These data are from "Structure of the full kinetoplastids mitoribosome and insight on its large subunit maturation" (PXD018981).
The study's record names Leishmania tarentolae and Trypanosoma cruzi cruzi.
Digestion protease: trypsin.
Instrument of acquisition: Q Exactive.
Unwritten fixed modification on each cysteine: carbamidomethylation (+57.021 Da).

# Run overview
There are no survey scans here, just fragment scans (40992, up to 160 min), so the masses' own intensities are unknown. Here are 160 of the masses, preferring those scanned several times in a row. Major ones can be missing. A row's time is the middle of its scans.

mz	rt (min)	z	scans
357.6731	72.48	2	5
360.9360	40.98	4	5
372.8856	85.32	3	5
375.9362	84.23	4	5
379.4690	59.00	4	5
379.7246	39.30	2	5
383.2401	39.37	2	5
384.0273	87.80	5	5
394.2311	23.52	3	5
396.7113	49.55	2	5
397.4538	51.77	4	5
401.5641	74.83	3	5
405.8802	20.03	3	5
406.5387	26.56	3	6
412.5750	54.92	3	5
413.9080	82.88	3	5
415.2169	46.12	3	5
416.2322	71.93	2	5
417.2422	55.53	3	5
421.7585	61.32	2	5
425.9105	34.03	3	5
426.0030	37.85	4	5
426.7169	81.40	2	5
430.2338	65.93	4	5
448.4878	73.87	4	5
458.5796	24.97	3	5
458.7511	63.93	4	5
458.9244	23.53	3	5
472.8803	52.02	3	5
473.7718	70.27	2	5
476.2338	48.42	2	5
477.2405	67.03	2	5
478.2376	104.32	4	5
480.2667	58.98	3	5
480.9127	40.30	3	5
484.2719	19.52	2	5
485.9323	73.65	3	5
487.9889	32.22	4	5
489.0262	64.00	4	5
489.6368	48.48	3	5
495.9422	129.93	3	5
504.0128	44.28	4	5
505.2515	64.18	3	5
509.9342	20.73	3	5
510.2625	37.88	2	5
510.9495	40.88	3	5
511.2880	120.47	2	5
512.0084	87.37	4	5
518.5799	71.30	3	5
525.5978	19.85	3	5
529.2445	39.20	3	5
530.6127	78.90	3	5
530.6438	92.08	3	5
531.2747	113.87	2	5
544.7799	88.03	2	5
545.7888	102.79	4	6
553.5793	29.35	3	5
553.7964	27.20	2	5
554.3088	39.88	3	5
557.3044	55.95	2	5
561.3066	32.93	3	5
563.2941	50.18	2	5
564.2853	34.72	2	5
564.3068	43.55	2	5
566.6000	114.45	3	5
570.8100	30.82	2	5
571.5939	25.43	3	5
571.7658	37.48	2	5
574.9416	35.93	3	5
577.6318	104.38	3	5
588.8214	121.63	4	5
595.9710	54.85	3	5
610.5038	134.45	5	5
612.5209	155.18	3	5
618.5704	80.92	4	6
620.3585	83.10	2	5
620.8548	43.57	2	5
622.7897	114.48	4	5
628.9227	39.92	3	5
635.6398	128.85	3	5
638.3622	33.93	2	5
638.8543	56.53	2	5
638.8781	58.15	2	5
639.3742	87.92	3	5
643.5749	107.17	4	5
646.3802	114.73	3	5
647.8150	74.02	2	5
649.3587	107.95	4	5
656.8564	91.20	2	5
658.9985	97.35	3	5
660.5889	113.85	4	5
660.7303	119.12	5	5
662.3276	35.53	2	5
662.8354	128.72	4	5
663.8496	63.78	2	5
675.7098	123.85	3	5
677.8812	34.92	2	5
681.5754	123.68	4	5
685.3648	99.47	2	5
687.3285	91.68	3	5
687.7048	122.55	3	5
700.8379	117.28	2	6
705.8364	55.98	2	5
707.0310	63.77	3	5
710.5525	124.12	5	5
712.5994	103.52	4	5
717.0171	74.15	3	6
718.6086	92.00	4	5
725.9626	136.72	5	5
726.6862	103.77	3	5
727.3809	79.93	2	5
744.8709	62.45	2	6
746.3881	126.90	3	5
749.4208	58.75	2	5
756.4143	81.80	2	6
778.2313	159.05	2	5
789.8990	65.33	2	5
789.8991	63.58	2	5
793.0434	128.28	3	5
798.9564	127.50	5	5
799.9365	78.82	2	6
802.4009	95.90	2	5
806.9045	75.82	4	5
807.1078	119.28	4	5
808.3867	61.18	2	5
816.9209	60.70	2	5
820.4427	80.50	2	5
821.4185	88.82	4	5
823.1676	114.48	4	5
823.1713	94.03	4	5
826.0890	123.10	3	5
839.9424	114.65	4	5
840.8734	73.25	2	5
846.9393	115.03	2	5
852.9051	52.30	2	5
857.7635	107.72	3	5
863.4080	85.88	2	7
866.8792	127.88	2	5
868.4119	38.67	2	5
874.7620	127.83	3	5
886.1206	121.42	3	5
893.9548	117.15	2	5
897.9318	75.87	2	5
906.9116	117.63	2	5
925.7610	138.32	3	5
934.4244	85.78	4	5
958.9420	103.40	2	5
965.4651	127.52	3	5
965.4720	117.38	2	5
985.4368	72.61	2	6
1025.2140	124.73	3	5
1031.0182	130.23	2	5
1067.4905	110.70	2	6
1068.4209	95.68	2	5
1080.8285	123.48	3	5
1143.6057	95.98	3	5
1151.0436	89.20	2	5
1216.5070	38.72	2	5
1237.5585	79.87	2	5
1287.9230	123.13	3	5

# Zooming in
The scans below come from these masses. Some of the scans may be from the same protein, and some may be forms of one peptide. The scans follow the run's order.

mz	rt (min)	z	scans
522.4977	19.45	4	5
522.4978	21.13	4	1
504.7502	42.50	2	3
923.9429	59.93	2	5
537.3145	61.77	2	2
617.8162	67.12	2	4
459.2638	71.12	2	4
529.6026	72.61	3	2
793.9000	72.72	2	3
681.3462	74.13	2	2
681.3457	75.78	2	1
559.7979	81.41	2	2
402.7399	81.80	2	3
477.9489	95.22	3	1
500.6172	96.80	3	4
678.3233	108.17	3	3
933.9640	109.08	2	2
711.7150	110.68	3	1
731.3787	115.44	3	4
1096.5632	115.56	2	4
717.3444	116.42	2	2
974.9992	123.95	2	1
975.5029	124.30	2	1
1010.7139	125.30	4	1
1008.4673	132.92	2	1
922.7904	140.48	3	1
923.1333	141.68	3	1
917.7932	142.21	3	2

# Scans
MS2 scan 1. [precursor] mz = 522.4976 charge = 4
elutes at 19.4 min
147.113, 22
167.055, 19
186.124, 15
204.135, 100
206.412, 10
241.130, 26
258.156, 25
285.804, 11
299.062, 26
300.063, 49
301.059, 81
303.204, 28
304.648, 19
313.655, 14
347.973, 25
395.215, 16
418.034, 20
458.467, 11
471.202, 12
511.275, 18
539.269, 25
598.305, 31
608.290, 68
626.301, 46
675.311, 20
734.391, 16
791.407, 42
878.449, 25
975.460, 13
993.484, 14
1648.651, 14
Ranking:
#1 TRHGSSPGSNNNSGGDKMVGK 0.99
Source protein: Uncharacterized protein (LtaPh_1612200, A0A640KCQ4)
Ion assignments: 147.113 y1, 186.124 y2-H2O, 204.135 y2, 241.130 b2-NH3, 258.156 b2, 303.204 y3, 304.648 b6-H2O(2+), 313.655 b6(2+), 395.215 b3, 511.275 a5, 539.269 b5, 598.305 a6, 608.290 b6-H2O, 626.301 b6, 734.391 y7, 791.407 y8, 878.449 y9, 975.460 y10-NH3

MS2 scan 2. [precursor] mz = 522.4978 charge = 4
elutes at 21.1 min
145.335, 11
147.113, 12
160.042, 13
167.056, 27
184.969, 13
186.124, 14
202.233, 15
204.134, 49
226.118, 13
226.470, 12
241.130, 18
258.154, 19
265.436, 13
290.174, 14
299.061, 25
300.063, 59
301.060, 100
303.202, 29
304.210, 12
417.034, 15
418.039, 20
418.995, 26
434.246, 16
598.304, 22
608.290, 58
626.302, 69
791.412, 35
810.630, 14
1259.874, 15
The same precursor as scan 1, but 2 min later. The peaks in common include that scan's b2, b6, y1, y2, y3 and y8.
Ranking:
#1 TRHGSSPGSNNNSGGDKMVGK 0.90
Source protein: Uncharacterized protein (LtaPh_1612200, A0A640KCQ4)
Ion assignments: 147.113 y1, 186.124 y2-H2O, 204.134 y2, 241.130 b2-NH3, 258.154 b2, 303.202 y3, 434.246 y4, 598.304 a6, 608.290 b6-H2O, 626.302 b6, 791.412 y8

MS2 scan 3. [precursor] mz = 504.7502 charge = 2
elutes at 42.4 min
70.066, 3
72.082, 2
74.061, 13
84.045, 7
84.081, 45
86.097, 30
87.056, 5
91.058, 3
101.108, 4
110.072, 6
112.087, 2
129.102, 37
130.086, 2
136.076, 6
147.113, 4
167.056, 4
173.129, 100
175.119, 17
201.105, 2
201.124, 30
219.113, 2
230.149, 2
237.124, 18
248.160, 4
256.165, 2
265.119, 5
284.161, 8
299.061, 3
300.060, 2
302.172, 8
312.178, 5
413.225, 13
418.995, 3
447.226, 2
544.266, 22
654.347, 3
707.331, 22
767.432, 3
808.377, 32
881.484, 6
Ranking:
#1 SLTYMTHR 0.99
Source protein: Uncharacterized protein (LtaPh_1612200, A0A640KCQ4)
Ion assignments: 74.061 imm(T), 86.097 imm(L/I), 110.072 imm(H), 112.087 imm(R-NH3), 136.076 imm(Y), 173.129 a2, 175.119 y1, 201.124 b2, 237.124 internal TY-CO, 265.119 internal TY, 284.161 b3-H2O, 302.172 b3, 312.178 y2, 413.225 y3, 447.226 b4-H2O, 544.266 y4, 707.331 y5, 808.377 y6

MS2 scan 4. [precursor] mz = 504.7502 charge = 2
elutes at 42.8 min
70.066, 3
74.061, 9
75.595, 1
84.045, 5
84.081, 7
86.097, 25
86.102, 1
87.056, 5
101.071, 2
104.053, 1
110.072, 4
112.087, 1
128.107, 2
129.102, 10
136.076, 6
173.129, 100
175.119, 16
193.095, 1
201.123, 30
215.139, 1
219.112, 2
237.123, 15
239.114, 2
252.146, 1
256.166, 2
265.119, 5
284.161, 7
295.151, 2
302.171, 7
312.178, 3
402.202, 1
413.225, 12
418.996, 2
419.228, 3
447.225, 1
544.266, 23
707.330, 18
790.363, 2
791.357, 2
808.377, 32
The same precursor as scan 3 and at about the same time. The peaks in common include that scan's b2, b3, y1, y2, y3, y4, y5 and y6.
Ranking:
#1 SLTYMTHR 0.99
Source protein: Uncharacterized protein (LtaPh_1612200, A0A640KCQ4)
Ion assignments: 74.061 imm(T), 86.097 imm(L/I), 104.053 imm(M), 110.072 imm(H), 112.087 imm(R-NH3), 136.076 imm(Y), 173.129 a2, 175.119 y1, 201.123 b2, 215.139 internal LT, 237.123 internal TY-CO, 239.114 internal TH, 265.119 internal TY, 284.161 b3-H2O, 295.151 y2-NH3, 302.171 b3, 312.178 y2, 413.225 y3, 447.225 b4-H2O, 544.266 y4, 707.330 y5, 790.363 y6-H2O, 791.357 y6-NH3, 808.377 y6

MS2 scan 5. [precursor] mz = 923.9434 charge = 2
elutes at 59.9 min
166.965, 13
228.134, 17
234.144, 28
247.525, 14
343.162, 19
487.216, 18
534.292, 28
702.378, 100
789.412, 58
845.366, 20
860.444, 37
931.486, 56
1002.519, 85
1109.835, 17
Ranking:
#1 AGVN(+0.98)SGSDGVAAASPAGSGVSK 0.90
Source protein: Uncharacterized protein (LtaPh_1612200, A0A640KCQ4)
Ion assignments: 228.134 b3, 234.144 y2, 343.162 b4, 487.216 b6, 534.292 y6, 702.378 y8, 789.412 y9, 845.366 b10, 860.444 y10, 931.486 y11, 1002.519 y12

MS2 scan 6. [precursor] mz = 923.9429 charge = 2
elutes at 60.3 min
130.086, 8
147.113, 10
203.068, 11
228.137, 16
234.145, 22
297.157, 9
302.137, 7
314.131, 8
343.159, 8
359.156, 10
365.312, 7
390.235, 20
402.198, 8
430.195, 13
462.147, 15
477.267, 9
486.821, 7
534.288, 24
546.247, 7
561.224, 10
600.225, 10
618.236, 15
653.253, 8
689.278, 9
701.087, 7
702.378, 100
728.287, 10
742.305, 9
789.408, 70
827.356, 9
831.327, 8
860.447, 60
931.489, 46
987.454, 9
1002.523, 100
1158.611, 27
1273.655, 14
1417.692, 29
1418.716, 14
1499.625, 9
Same precursor as scan 5 and at about the same time. Recurring here: that scan's b4, y2, y6, y8, y9, y10, y11 and y12.
Ranking:
#1 AGVN(+0.98)SGSDGVAAASPAGSGVSK 0.98
Source protein: Uncharacterized protein (LtaPh_1612200, A0A640KCQ4)
Ion assignments: 130.086 y1-NH3, 147.113 y1, 203.068 internal N(+0.98)S, 228.137 b3, 234.145 y2, 302.137 internal VN(+0.98)S, 343.159 b4, 359.156 internal GVN(+0.98)S, 390.235 y4, 402.198 a5, 430.195 b5, 477.267 y5, 534.288 y6, 689.278 b8, 702.378 y8, 728.287 b9-H2O, 789.408 y9, 827.356 b10-H2O, 860.447 y10, 931.489 y11, 1002.523 y12, 1158.611 y14, 1417.692 y17

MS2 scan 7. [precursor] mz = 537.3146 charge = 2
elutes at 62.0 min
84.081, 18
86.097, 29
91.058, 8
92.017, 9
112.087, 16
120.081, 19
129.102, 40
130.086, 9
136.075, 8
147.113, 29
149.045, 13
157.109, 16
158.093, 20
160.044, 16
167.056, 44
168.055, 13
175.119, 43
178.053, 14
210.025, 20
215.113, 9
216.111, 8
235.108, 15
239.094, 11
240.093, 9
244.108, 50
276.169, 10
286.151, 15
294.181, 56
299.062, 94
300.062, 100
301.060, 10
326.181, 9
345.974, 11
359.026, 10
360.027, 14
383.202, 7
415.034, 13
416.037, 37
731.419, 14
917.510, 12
Ranking:
#1 RYGILAGPAR 0.90
Source protein: Uncharacterized protein (LtaPh_1612200, A0A640KCQ4)
Ion assignments: 86.097 imm(L/I), 112.087 imm(R-NH3), 136.075 imm(Y), 157.109 y1-H2O, 158.093 y1-NH3, 175.119 y1, 326.181 y3-NH3, 383.202 y4-NH3, 731.419 b7, 917.510 y9

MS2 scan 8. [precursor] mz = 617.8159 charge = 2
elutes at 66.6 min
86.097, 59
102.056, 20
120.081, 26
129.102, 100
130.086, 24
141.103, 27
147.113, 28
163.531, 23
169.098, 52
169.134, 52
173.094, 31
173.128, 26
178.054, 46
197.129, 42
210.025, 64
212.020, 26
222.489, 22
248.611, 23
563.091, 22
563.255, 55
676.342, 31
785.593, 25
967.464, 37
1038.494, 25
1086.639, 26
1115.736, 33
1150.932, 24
Ranking:
#1 VPASGFIAANCK 0.90
Source protein: Uncharacterized protein (LtaPh_1612200, A0A640KCQ4)
Ion assignments: 86.097 imm(L/I), 120.081 imm(F), 129.102 y1-H2O, 130.086 y1-NH3, 147.113 y1, 169.134 a2, 197.129 b2, 563.255 y5, 676.342 y6, 967.464 y9, 1038.494 y10

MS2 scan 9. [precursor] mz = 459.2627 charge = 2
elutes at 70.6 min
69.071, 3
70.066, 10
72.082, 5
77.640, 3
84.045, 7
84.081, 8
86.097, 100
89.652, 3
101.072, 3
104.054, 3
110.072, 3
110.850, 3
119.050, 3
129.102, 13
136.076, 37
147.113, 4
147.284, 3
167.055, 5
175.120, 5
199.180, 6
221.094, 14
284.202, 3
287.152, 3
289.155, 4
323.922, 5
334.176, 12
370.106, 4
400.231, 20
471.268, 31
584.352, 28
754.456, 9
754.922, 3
Ranking:
#1 YGILAGPAR 0.99
Source protein: Uncharacterized protein (LtaPh_1612200, A0A640KCQ4)
Ion assignments: 70.066 imm(P), 86.097 imm(L/I), 136.076 imm(Y), 175.120 y1, 221.094 b2, 334.176 b3, 400.231 y4, 471.268 y5, 584.352 y6, 754.456 y8

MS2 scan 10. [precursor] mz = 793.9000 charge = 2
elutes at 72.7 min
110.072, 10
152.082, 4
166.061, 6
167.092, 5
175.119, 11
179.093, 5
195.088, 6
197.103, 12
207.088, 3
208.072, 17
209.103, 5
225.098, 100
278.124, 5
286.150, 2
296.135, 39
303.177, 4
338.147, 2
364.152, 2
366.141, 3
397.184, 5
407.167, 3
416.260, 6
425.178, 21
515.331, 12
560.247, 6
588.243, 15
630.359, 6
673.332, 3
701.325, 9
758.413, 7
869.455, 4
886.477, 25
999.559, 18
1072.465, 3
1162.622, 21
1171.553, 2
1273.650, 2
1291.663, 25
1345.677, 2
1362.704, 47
Ranking:
#1 SHAEYIQQDVLQR 0.99
Source protein: Uncharacterized protein (LtaPh_1612200, A0A640KCQ4)
Ion assignments: 110.072 imm(H), 175.119 y1, 197.103 a2, 207.088 b2-H2O, 209.103 internal HA, 225.098 b2, 278.124 b3-H2O, 286.150 y2-NH3, 296.135 b3, 303.177 y2, 338.147 internal HAE, 364.152 internal AEY, 397.184 a4, 407.167 b4-H2O, 416.260 y3, 425.178 b4, 515.331 y4, 560.247 a5, 588.243 b5, 630.359 y5, 673.332 y11-NH3(2+), 701.325 b6, 758.413 y6, 869.455 y7-NH3, 886.477 y7, 999.559 y8, 1072.465 b9, 1162.622 y9, 1171.553 b10, 1273.650 y10-H2O, 1291.663 y10, 1345.677 y11-NH3, 1362.704 y11

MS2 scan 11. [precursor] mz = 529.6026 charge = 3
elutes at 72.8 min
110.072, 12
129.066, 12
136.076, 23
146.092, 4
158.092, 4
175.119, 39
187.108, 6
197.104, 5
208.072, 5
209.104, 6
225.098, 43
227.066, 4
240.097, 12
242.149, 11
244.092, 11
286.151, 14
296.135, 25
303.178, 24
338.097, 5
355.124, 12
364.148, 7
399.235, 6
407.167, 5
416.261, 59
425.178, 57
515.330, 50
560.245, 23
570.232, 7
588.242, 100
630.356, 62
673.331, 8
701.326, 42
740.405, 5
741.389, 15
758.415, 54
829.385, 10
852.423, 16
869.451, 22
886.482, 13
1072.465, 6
The same neutral mass as scan 10, at another charge and at about the same time. Recurring here: scan 10's b9, y1, y2, y3, y4, y5, y6 and y7.
Ranking:
#1 SHAEYIQQDVLQR 0.99
Source protein: Uncharacterized protein (LtaPh_1612200, A0A640KCQ4)
Ion assignments: 110.072 imm(H), 136.076 imm(Y), 158.092 y1-NH3, 175.119 y1, 197.104 a2, 209.104 internal HA, 225.098 b2, 242.149 internal IQ, 244.092 internal QD, 286.151 y2-NH3, 296.135 b3, 303.178 y2, 364.148 internal AEY, 399.235 y3-NH3, 407.167 b4-H2O, 416.261 y3, 425.178 b4, 515.330 y4, 560.245 a5, 570.232 b5-H2O, 588.242 b5, 630.356 y5, 673.331 a6, 701.326 b6, 740.405 y6-H2O, 741.389 y6-NH3, 758.415 y6, 829.385 b7, 869.451 y7-NH3, 886.482 y7, 1072.465 b9

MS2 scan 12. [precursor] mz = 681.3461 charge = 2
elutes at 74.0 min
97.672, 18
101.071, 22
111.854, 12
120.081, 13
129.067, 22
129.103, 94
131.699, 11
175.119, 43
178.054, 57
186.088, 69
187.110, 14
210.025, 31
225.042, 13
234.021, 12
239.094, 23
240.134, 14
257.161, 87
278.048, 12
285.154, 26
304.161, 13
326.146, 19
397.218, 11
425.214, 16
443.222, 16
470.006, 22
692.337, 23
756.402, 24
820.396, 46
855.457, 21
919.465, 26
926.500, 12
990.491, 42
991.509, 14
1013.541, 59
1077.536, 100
Ranking:
#1 GAGVSAVQQM(+15.99)LER 0.99
Source protein: Uncharacterized protein (LtaPh_1612200, A0A640KCQ4)
Ion assignments: 101.071 a2, 129.067 b2, 175.119 y1, 186.088 b3, 187.110 internal VS, 257.161 a4, 285.154 b4, 304.161 y2, 425.214 b6-H2O, 443.222 b6, 692.337 y5, 756.402 y6-CH4SO, 820.396 y6, 919.465 y7, 926.500 y8-CH4SO, 990.491 y8, 1013.541 y9-CH4SO, 1077.536 y9

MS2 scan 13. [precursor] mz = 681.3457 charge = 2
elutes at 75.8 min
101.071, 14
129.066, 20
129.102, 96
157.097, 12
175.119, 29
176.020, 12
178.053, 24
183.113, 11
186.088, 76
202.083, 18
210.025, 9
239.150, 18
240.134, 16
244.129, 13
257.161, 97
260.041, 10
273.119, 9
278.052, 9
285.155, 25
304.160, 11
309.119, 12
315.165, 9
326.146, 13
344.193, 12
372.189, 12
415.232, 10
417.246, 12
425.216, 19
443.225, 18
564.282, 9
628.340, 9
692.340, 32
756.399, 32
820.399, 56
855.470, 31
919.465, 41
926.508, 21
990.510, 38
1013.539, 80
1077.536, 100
Same precursor as scan 12, but 2 min later. Shared peaks include that scan's b6, y1, y2, y5, y6, y7, y8 and y9.
Ranking:
#1 GAGVSAVQQM(+15.99)LER 0.99
Source protein: Uncharacterized protein (LtaPh_1612200, A0A640KCQ4)
Ion assignments: 101.071 a2, 129.066 b2, 129.102 internal GV-CO, 157.097 internal GV, 175.119 y1, 186.088 b3, 244.129 internal GVS, 257.161 a4, 285.155 b4, 304.160 y2, 315.165 internal AGVS, 344.193 a5, 372.189 b5, 415.232 a6, 417.246 y3, 425.216 b6-H2O, 443.225 b6, 564.282 y4, 628.340 y5-CH4SO, 692.340 y5, 756.399 y6-CH4SO, 820.399 y6, 855.470 y7-CH4SO, 919.465 y7, 926.508 y8-CH4SO, 990.510 y8, 1013.539 y9-CH4SO, 1077.536 y9

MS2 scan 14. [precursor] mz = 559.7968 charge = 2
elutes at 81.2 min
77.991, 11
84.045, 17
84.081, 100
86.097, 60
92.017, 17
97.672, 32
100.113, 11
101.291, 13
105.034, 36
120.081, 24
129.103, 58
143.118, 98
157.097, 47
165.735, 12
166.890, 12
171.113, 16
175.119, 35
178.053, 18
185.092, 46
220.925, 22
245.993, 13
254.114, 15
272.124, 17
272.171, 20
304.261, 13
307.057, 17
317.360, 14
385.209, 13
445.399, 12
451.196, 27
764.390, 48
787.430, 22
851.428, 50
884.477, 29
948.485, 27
Ranking:
#1 GIPSSIIM(+15.99)ER 0.99
Source protein: Uncharacterized protein (LtaPh_1612200, A0A640KCQ4)
Ion assignments: 84.045 imm(E-H2O), 86.097 imm(L/I), 143.118 a2, 171.113 b2, 175.119 y1, 254.114 internal PSS-H2O, 272.124 internal PSS, 385.209 internal IPSS, 451.196 y3, 764.390 y6, 787.430 y7-CH4SO, 851.428 y7, 884.477 y8-CH4SO, 948.485 y8

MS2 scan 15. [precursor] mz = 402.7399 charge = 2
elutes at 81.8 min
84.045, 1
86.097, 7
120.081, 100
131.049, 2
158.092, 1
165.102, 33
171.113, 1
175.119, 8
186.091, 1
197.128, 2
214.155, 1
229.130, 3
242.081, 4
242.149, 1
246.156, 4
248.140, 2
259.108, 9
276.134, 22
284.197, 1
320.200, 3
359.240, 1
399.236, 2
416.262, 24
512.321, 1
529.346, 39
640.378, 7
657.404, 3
Ranking:
#1 FQIGLAR 0.99
Source protein: Uncharacterized protein (LtaPh_1612200, A0A640KCQ4)
Ion assignments: 84.045 imm(Q-NH3), 86.097 imm(L/I), 120.081 imm(F), 158.092 y1-NH3, 171.113 internal IG, 175.119 y1, 214.155 internal QI-CO, 229.130 y2-NH3, 242.149 internal QI, 246.156 y2, 248.140 a2, 259.108 b2-NH3, 276.134 b2, 284.197 internal IGL, 359.240 y3, 399.236 y4-NH3, 416.262 y4, 512.321 y5-NH3, 529.346 y5, 640.378 y6-NH3, 657.404 y6

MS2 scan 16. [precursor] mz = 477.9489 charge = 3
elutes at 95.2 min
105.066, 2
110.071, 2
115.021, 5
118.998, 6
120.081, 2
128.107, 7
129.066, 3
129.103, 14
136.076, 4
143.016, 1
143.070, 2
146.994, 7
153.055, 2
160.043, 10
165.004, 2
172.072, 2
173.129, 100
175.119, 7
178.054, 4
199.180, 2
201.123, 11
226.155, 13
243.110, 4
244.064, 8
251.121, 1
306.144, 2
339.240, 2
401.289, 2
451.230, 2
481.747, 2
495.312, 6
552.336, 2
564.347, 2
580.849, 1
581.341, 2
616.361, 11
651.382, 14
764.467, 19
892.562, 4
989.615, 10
Ranking:
#1 SIAGNPKLSYLLR 0.99
Source protein: Uncharacterized protein (LtaPh_1612200, A0A640KCQ4)
Ion assignments: 129.066 internal AG, 136.076 imm(Y), 172.072 internal GN, 173.129 a2, 175.119 y1, 201.123 b2, 226.155 internal PK, 243.110 internal AGN, 339.240 internal PKL, 401.289 y3, 495.312 y8(2+), 552.336 y9(2+), 564.347 y4, 580.849 y10(2+), 616.361 y11(2+), 651.382 y5, 764.467 y6, 892.562 y7, 989.615 y8

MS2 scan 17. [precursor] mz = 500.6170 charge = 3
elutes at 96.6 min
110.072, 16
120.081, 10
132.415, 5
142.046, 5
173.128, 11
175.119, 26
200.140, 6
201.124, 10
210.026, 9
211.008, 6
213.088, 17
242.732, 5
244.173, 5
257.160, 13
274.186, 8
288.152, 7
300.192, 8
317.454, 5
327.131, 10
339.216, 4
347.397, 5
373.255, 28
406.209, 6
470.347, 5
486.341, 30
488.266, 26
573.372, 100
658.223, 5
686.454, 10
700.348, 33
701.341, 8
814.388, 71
Ranking:
#1 MRVTPDNISLVVR 0.99
Source protein: Uncharacterized protein (LtaPh_1612200, A0A640KCQ4)
Ion assignments: 173.128 internal VT-CO, 175.119 y1, 201.124 internal VT, 213.088 internal PD, 257.160 y2-NH3, 274.186 y2, 288.152 b2, 300.192 internal SLV, 327.131 internal PDN, 373.255 y3, 486.341 y4, 488.266 b4, 573.372 y5, 686.454 y6, 700.348 b6, 814.388 b7

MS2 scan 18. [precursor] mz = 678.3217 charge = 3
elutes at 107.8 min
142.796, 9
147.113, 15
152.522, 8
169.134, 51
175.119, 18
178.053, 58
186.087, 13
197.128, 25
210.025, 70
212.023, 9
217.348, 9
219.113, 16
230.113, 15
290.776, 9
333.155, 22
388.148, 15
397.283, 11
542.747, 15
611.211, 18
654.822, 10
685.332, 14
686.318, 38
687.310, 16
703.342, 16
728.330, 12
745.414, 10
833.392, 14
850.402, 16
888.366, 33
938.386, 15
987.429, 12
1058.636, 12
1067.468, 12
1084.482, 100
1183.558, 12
Ranking:
#1 QEFLNAFVPVCSNDHQK 0.90
Source protein: Uncharacterized protein (LtaPh_1612200, A0A640KCQ4)
Ion assignments: 147.113 y1, 169.134 internal VP-CO, 186.087 internal NA, 197.128 internal VP, 219.113 internal AF, 230.113 a2, 333.155 internal NAF, 388.148 b3-NH3, 542.747 y9(2+), 685.332 b6-H2O, 686.318 b6-NH3, 703.342 b6, 728.330 y6, 833.392 b7-NH3, 850.402 b7, 888.366 y7, 987.429 y8, 1067.468 y9-NH3, 1084.482 y9, 1183.558 y10

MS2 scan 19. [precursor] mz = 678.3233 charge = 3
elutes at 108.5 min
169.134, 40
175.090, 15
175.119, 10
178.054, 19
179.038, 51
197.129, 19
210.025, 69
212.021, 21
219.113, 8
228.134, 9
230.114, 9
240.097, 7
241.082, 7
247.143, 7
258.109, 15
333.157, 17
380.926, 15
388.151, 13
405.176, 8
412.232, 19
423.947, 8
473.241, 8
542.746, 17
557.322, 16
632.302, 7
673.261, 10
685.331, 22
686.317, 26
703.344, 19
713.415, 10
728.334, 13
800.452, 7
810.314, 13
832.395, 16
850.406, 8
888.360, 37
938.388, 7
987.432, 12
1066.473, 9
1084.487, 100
The same precursor as scan 18. The peaks in common include scan 18's b6, b7, y6, y7, y8, y9 and y9(2+).
Ranking:
#1 QEFLNAFVPVCSNDHQK 0.99
Source protein: Uncharacterized protein (LtaPh_1612200, A0A640KCQ4)
Ion assignments: 169.134 internal VP-CO, 197.129 internal VP, 219.113 internal AF, 228.134 internal LN, 230.114 a2, 240.097 b2-H2O, 241.082 b2-NH3, 247.143 internal FV, 258.109 b2, 333.157 internal NAF, 388.151 b3-NH3, 405.176 b3, 412.232 y3, 542.746 y9(2+), 632.302 b5, 673.261 internal PVCSND, 685.331 b6-H2O, 686.317 b6-NH3, 703.344 b6, 728.334 y6, 832.395 b7-H2O, 850.406 b7, 888.360 y7, 987.432 y8, 1066.473 y9-H2O, 1084.487 y9

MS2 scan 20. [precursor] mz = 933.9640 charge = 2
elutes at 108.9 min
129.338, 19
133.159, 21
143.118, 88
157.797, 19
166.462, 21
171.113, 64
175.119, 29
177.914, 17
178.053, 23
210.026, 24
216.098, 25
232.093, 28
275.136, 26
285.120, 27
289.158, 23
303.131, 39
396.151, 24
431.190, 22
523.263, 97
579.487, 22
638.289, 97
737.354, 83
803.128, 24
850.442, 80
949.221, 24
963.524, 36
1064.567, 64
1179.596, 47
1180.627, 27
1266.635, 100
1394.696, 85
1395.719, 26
Ranking:
#1 AVSSGAQSDTLLVDSFNR 0.99
Source protein: Uncharacterized protein (LtaPh_1612200, A0A640KCQ4)
Ion assignments: 143.118 a2, 171.113 b2, 175.119 y1, 216.098 internal QS, 232.093 internal SSG, 289.158 y2, 303.131 internal SSGA, 523.263 y4, 638.289 y5, 737.354 y6, 850.442 y7, 963.524 y8, 1064.567 y9, 1179.596 y10, 1266.635 y11, 1394.696 y12

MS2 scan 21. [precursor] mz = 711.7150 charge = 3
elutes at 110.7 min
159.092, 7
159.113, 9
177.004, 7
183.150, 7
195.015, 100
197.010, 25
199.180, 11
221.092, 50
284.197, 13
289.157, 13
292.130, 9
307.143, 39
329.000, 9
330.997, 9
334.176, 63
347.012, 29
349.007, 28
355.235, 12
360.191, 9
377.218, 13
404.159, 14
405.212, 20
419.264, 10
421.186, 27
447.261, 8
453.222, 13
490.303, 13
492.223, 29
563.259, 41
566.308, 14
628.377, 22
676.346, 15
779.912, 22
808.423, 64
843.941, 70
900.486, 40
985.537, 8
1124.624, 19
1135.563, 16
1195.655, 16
Ranking:
#1 YGILAGPARVPASGFIAANCK 0.99
Source protein: Uncharacterized protein (LtaPh_1612200, A0A640KCQ4)
Ion assignments: 221.092 b2, 284.197 internal GIL, 292.130 internal SGF, 307.143 y2, 334.176 b3, 355.235 internal GILA, 404.159 y3-NH3, 405.212 internal SGFI, 419.264 a4, 421.186 y3, 447.261 b4, 492.223 y4, 563.259 y5, 676.346 y6, 779.912 y15(2+), 808.423 y16(2+), 843.941 y17(2+), 900.486 y18(2+), 985.537 y20(2+), 1135.563 y11

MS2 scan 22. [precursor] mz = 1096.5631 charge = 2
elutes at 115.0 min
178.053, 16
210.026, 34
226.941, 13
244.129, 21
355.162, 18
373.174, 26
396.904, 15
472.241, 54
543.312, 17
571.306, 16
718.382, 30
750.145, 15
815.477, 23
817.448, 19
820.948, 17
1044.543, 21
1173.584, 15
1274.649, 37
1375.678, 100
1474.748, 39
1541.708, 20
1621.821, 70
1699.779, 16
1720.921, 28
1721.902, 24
Ranking:
#1 DKEVVFVTTENDQGLASALR 0.99
Source protein: Uncharacterized protein (LtaPh_1612200, A0A640KCQ4)
Ion assignments: 244.129 b2, 355.162 b3-H2O, 373.174 b3, 472.241 b4, 543.312 a5, 571.306 b5, 718.382 b6, 815.477 y8, 817.448 b7, 1044.543 y10, 1173.584 y11, 1274.649 y12, 1375.678 y13, 1474.748 y14, 1621.821 y15, 1720.921 y16

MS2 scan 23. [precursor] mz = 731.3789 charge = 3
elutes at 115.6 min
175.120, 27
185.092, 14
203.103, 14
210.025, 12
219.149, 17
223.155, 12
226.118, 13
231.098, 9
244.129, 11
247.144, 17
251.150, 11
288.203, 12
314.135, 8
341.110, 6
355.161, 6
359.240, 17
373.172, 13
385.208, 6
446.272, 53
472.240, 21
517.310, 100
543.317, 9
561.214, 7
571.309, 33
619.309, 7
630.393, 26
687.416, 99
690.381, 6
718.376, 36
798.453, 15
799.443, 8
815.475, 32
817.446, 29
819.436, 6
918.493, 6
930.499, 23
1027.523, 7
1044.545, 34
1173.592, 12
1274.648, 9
The same neutral mass as scan 22, in a different charge state. Recurring here: that scan's b3, b4, b5, b6, b7, y8, y10 and y11.
Ranking:
#1 DKEVVFVTTENDQGLASALR 0.99
Source protein: Uncharacterized protein (LtaPh_1612200, A0A640KCQ4)
Ion assignments: 175.120 y1, 185.092 internal TT-H2O, 203.103 internal TT, 219.149 internal VF-CO, 226.118 b2-H2O, 231.098 internal TE, 244.129 b2, 247.144 internal VF, 288.203 y2, 355.161 b3-H2O, 359.240 y3, 373.172 b3, 446.272 y4, 472.240 b4, 517.310 y5, 543.317 a5, 571.309 b5, 630.393 y6, 687.416 y7, 690.381 a6, 718.376 b6, 798.453 y8-NH3, 815.475 y8, 817.446 b7, 918.493 b8, 930.499 y9, 1027.523 y10-NH3, 1044.545 y10, 1173.592 y11

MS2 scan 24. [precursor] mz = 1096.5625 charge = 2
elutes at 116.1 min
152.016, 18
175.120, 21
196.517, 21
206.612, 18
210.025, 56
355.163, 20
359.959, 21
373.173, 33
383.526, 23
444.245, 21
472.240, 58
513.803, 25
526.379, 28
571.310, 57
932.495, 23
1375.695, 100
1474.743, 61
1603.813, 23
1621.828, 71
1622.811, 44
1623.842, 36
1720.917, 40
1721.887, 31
Same precursor as scan 22. Shared peaks include that scan's b3, b4, b5, y13, y14, y15 and y16.
Ranking:
#1 DKEVVFVTTENDQGLASALR 0.90
Source protein: Uncharacterized protein (LtaPh_1612200, A0A640KCQ4)
Ion assignments: 175.120 y1, 355.163 b3-H2O, 373.173 b3, 444.245 a4, 472.240 b4, 571.310 b5, 1375.695 y13, 1474.743 y14, 1603.813 y15-H2O, 1621.828 y15, 1720.917 y16

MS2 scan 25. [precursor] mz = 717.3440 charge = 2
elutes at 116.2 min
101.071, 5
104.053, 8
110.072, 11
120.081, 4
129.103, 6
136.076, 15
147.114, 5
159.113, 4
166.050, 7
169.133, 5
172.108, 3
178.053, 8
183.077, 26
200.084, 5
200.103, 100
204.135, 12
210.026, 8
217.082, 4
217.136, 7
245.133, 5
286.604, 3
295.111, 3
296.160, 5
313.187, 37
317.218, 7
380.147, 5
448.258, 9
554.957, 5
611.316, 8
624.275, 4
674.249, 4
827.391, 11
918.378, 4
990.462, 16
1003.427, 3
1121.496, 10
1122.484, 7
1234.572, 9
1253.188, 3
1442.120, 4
Ranking:
#1 AQLMYTDYMLGK 0.99
Source protein: Uncharacterized protein (LtaPh_1612200, A0A640KCQ4)
Ion assignments: 101.071 imm(Q), 104.053 imm(M), 129.103 y1-H2O, 136.076 imm(Y), 147.114 y1, 172.108 a2, 183.077 b2-NH3, 200.103 b2, 204.135 y2, 217.082 internal TD, 217.136 internal LM-CO, 245.133 internal LM, 295.111 internal MY, 296.160 b3-NH3, 313.187 b3, 317.218 y3, 380.147 internal YTD, 448.258 y4, 611.316 y5, 827.391 y7, 990.462 y8, 1121.496 y9, 1234.572 y10

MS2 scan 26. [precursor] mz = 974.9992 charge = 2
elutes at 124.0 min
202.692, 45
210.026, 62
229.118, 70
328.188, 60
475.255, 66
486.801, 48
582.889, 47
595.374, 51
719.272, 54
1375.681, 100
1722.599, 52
Against scan 24, the neutral mass is about 243.13 Da lighter. The peaks in common include scan 24's y13. Moved by the same mass: scan 24's b4 to 229.118 (b2 here), b5 to 328.188 (b3 here).
Ranking:
#1 EVVFVTTENDQGLASALR 0.60
Source protein: Uncharacterized protein (LtaPh_1612200, A0A640KCQ4), if the peptide is right
Ion assignments: 229.118 b2, 328.188 b3, 475.255 b4, 1375.681 y13

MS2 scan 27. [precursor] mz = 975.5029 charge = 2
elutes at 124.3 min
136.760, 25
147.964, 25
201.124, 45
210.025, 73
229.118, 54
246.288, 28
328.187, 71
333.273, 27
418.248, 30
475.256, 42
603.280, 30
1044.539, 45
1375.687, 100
Ranking:
#1 EVVFVTTENDQGLASALR selected as M+1 0.90
Source protein: Uncharacterized protein (LtaPh_1612200, A0A640KCQ4)
Ion assignments: 201.124 a2, 229.118 b2, 328.187 b3, 475.256 b4, 1044.539 y10, 1375.687 y13

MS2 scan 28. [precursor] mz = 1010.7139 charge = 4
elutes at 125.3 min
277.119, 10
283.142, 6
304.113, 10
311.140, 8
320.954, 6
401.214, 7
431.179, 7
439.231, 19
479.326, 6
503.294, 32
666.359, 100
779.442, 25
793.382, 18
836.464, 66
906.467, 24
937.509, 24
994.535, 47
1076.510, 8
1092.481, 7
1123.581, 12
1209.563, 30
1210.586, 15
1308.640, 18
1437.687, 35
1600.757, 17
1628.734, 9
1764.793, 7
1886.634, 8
Ranking:
#1 ISTHPEQLTSDVEYFEVDNAHCADGTEGTGIYTQVR 0.90
Source protein: Uncharacterized protein (LtaPh_1612200, A0A640KCQ4)
Ion assignments: 277.119 internal FE, 304.113 internal TSD, 311.140 internal YF, 431.179 internal SDVE, 439.231 b4, 503.294 y4, 666.359 y5, 779.442 y6, 793.382 b7, 836.464 y7, 906.467 b8, 937.509 y8, 994.535 y9, 1123.581 y10, 1209.563 b11, 1308.640 b12, 1437.687 b13, 1600.757 b14, 1764.793 y16

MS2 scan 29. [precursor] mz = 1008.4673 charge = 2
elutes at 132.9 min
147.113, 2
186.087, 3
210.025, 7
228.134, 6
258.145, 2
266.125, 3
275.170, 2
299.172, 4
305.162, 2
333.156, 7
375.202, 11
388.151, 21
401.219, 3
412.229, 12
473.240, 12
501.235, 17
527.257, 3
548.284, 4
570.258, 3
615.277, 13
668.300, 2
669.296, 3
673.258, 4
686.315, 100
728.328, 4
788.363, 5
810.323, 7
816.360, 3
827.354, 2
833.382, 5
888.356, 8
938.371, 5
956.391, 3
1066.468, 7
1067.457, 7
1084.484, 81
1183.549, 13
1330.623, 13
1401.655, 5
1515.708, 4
Compared with scan 18, the neutral mass is about 17.02 Da lighter. Recurring here: that scan's y1, y6, y7, y9 and y10. Moved by the same mass: that scan's b6 to 686.315, b7 to 833.382.
Ranking:
#1 (-17.03)-QEFLNAFVPVCSNDHQK 0.99
Source protein: Uncharacterized protein (LtaPh_1612200, A0A640KCQ4)
Ion assignments: 147.113 y1, 186.087 internal NA, 228.134 internal LN, 258.145 y2-NH3, 266.125 internal HQ, 275.170 y2, 299.172 internal LNA, 333.156 internal NAF, 375.202 internal FLN, 388.151 b3, 412.229 y3, 473.240 a4, 501.235 b4, 527.257 y4, 615.277 b5, 668.300 b6-H2O, 673.258 internal PVCSND, 686.315 b6, 728.328 y6, 816.360 b7-NH3, 833.382 b7, 888.356 y7, 1066.468 y9-H2O, 1067.457 y9-NH3, 1084.484 y9, 1183.549 y10, 1330.623 y11, 1401.655 y12, 1515.708 y13

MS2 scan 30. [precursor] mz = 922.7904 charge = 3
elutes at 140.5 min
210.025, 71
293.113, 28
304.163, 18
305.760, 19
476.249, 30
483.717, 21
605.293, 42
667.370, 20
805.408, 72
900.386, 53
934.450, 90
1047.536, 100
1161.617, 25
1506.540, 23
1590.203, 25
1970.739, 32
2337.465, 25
Ranking:
#1 LLPPEM(+15.99)GPFQYESTLIESIETAER 0.90
Source protein: Uncharacterized protein (LtaPh_1612200, A0A640KCQ4)
Ion assignments: 293.113 internal YE, 304.163 y2, 476.249 y4, 605.293 y5, 805.408 y7, 934.450 y8, 1047.536 y9

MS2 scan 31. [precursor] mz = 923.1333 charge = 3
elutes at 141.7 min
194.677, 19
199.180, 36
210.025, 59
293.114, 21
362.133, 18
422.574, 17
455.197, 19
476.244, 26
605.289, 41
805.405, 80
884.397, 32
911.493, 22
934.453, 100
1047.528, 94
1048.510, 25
Ranking:
#1 LLPPEM(+15.99)GPFQYESTLIESIETAER selected as M+1 0.60
Source protein: Uncharacterized protein (LtaPh_1612200, A0A640KCQ4), if the peptide is right
Ion assignments: 199.180 a2, 293.114 internal YE, 476.244 y4, 605.289 y5, 805.405 y7, 934.453 y8, 1047.528 y9

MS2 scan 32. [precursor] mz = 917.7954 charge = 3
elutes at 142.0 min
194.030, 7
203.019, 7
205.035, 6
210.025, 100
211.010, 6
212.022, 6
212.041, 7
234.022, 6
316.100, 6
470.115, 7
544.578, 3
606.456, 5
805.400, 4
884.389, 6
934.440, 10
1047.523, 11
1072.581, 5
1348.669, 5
Ranking:
#1 LLPPEMGPFQYESTLIESIETAER selected as M+1 0.60
Source protein: Uncharacterized protein (LtaPh_1612200, A0A640KCQ4), if the peptide is right
Ion assignments: 805.400 y7, 934.440 y8, 1047.523 y9, 1348.669 y12

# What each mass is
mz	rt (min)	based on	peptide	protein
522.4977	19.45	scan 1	TRHGSSPGSNNNSGGDKMVGK	Uncharacterized protein (A0A640KCQ4)
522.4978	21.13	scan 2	TRHGSSPGSNNNSGGDKMVGK	Uncharacterized protein (A0A640KCQ4)
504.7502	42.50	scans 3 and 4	SLTYMTHR	Uncharacterized protein (A0A640KCQ4)
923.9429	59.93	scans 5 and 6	AGVN(+0.98)SGSDGVAAASPAGSGVSK	Uncharacterized protein (A0A640KCQ4)
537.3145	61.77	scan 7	RYGILAGPAR	Uncharacterized protein (A0A640KCQ4)
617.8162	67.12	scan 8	VPASGFIAANCK	Uncharacterized protein (A0A640KCQ4)
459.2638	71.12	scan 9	YGILAGPAR	Uncharacterized protein (A0A640KCQ4)
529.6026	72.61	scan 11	SHAEYIQQDVLQR	Uncharacterized protein (A0A640KCQ4)
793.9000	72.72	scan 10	SHAEYIQQDVLQR	Uncharacterized protein (A0A640KCQ4)
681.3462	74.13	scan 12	GAGVSAVQQM(+15.99)LER	Uncharacterized protein (A0A640KCQ4)
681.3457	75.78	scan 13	GAGVSAVQQM(+15.99)LER	Uncharacterized protein (A0A640KCQ4)
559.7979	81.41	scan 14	GIPSSIIM(+15.99)ER	Uncharacterized protein (A0A640KCQ4)
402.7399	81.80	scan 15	FQIGLAR	Uncharacterized protein (A0A640KCQ4)
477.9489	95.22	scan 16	SIAGNPKLSYLLR	Uncharacterized protein (A0A640KCQ4)
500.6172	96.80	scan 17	MRVTPDNISLVVR	Uncharacterized protein (A0A640KCQ4)
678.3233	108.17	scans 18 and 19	QEFLNAFVPVCSNDHQK	Uncharacterized protein (A0A640KCQ4)
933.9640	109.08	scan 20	AVSSGAQSDTLLVDSFNR	Uncharacterized protein (A0A640KCQ4)
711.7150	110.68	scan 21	YGILAGPARVPASGFIAANCK	Uncharacterized protein (A0A640KCQ4)
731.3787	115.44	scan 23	DKEVVFVTTENDQGLASALR	Uncharacterized protein (A0A640KCQ4)
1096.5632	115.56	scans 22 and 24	DKEVVFVTTENDQGLASALR	Uncharacterized protein (A0A640KCQ4)
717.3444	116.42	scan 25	AQLMYTDYMLGK	Uncharacterized protein (A0A640KCQ4)
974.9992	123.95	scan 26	EVVFVTTENDQGLASALR (uncertain)	Uncharacterized protein (A0A640KCQ4), if the peptide is right
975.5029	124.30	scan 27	EVVFVTTENDQGLASALR selected as M+1	Uncharacterized protein (A0A640KCQ4)
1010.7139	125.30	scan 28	ISTHPEQLTSDVEYFEVDNAHCADGTEGTGIYTQVR	Uncharacterized protein (A0A640KCQ4)
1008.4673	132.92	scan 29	(-17.03)-QEFLNAFVPVCSNDHQK	Uncharacterized protein (A0A640KCQ4)
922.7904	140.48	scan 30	LLPPEM(+15.99)GPFQYESTLIESIETAER	Uncharacterized protein (A0A640KCQ4)
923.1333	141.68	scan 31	LLPPEM(+15.99)GPFQYESTLIESIETAER selected as M+1 (uncertain)	Uncharacterized protein (A0A640KCQ4), if the peptide is right
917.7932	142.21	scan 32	LLPPEMGPFQYESTLIESIETAER selected as M+1 (uncertain)	Uncharacterized protein (A0A640KCQ4), if the peptide is right

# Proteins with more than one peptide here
- Scans 1, 2, 3, 4, 5, 6, 7, 8, 9, 10, 11, 12, 13, 14, 15, 16, 17, 18, 19, 20, 21, 22, 23, 24, 25, 27, 28, 29 and 30: 20 peptides of Uncharacterized protein (LtaPh_1612200, A0A640KCQ4). These scans cover residues 1195-1236, 1241-1250, 1281-1293, 1345-1378, 1409-1437, 1456-1515, 1518-1567 and 1574-1604 of its 1813 residues. Scans 26, 31 and 32 may belong here too.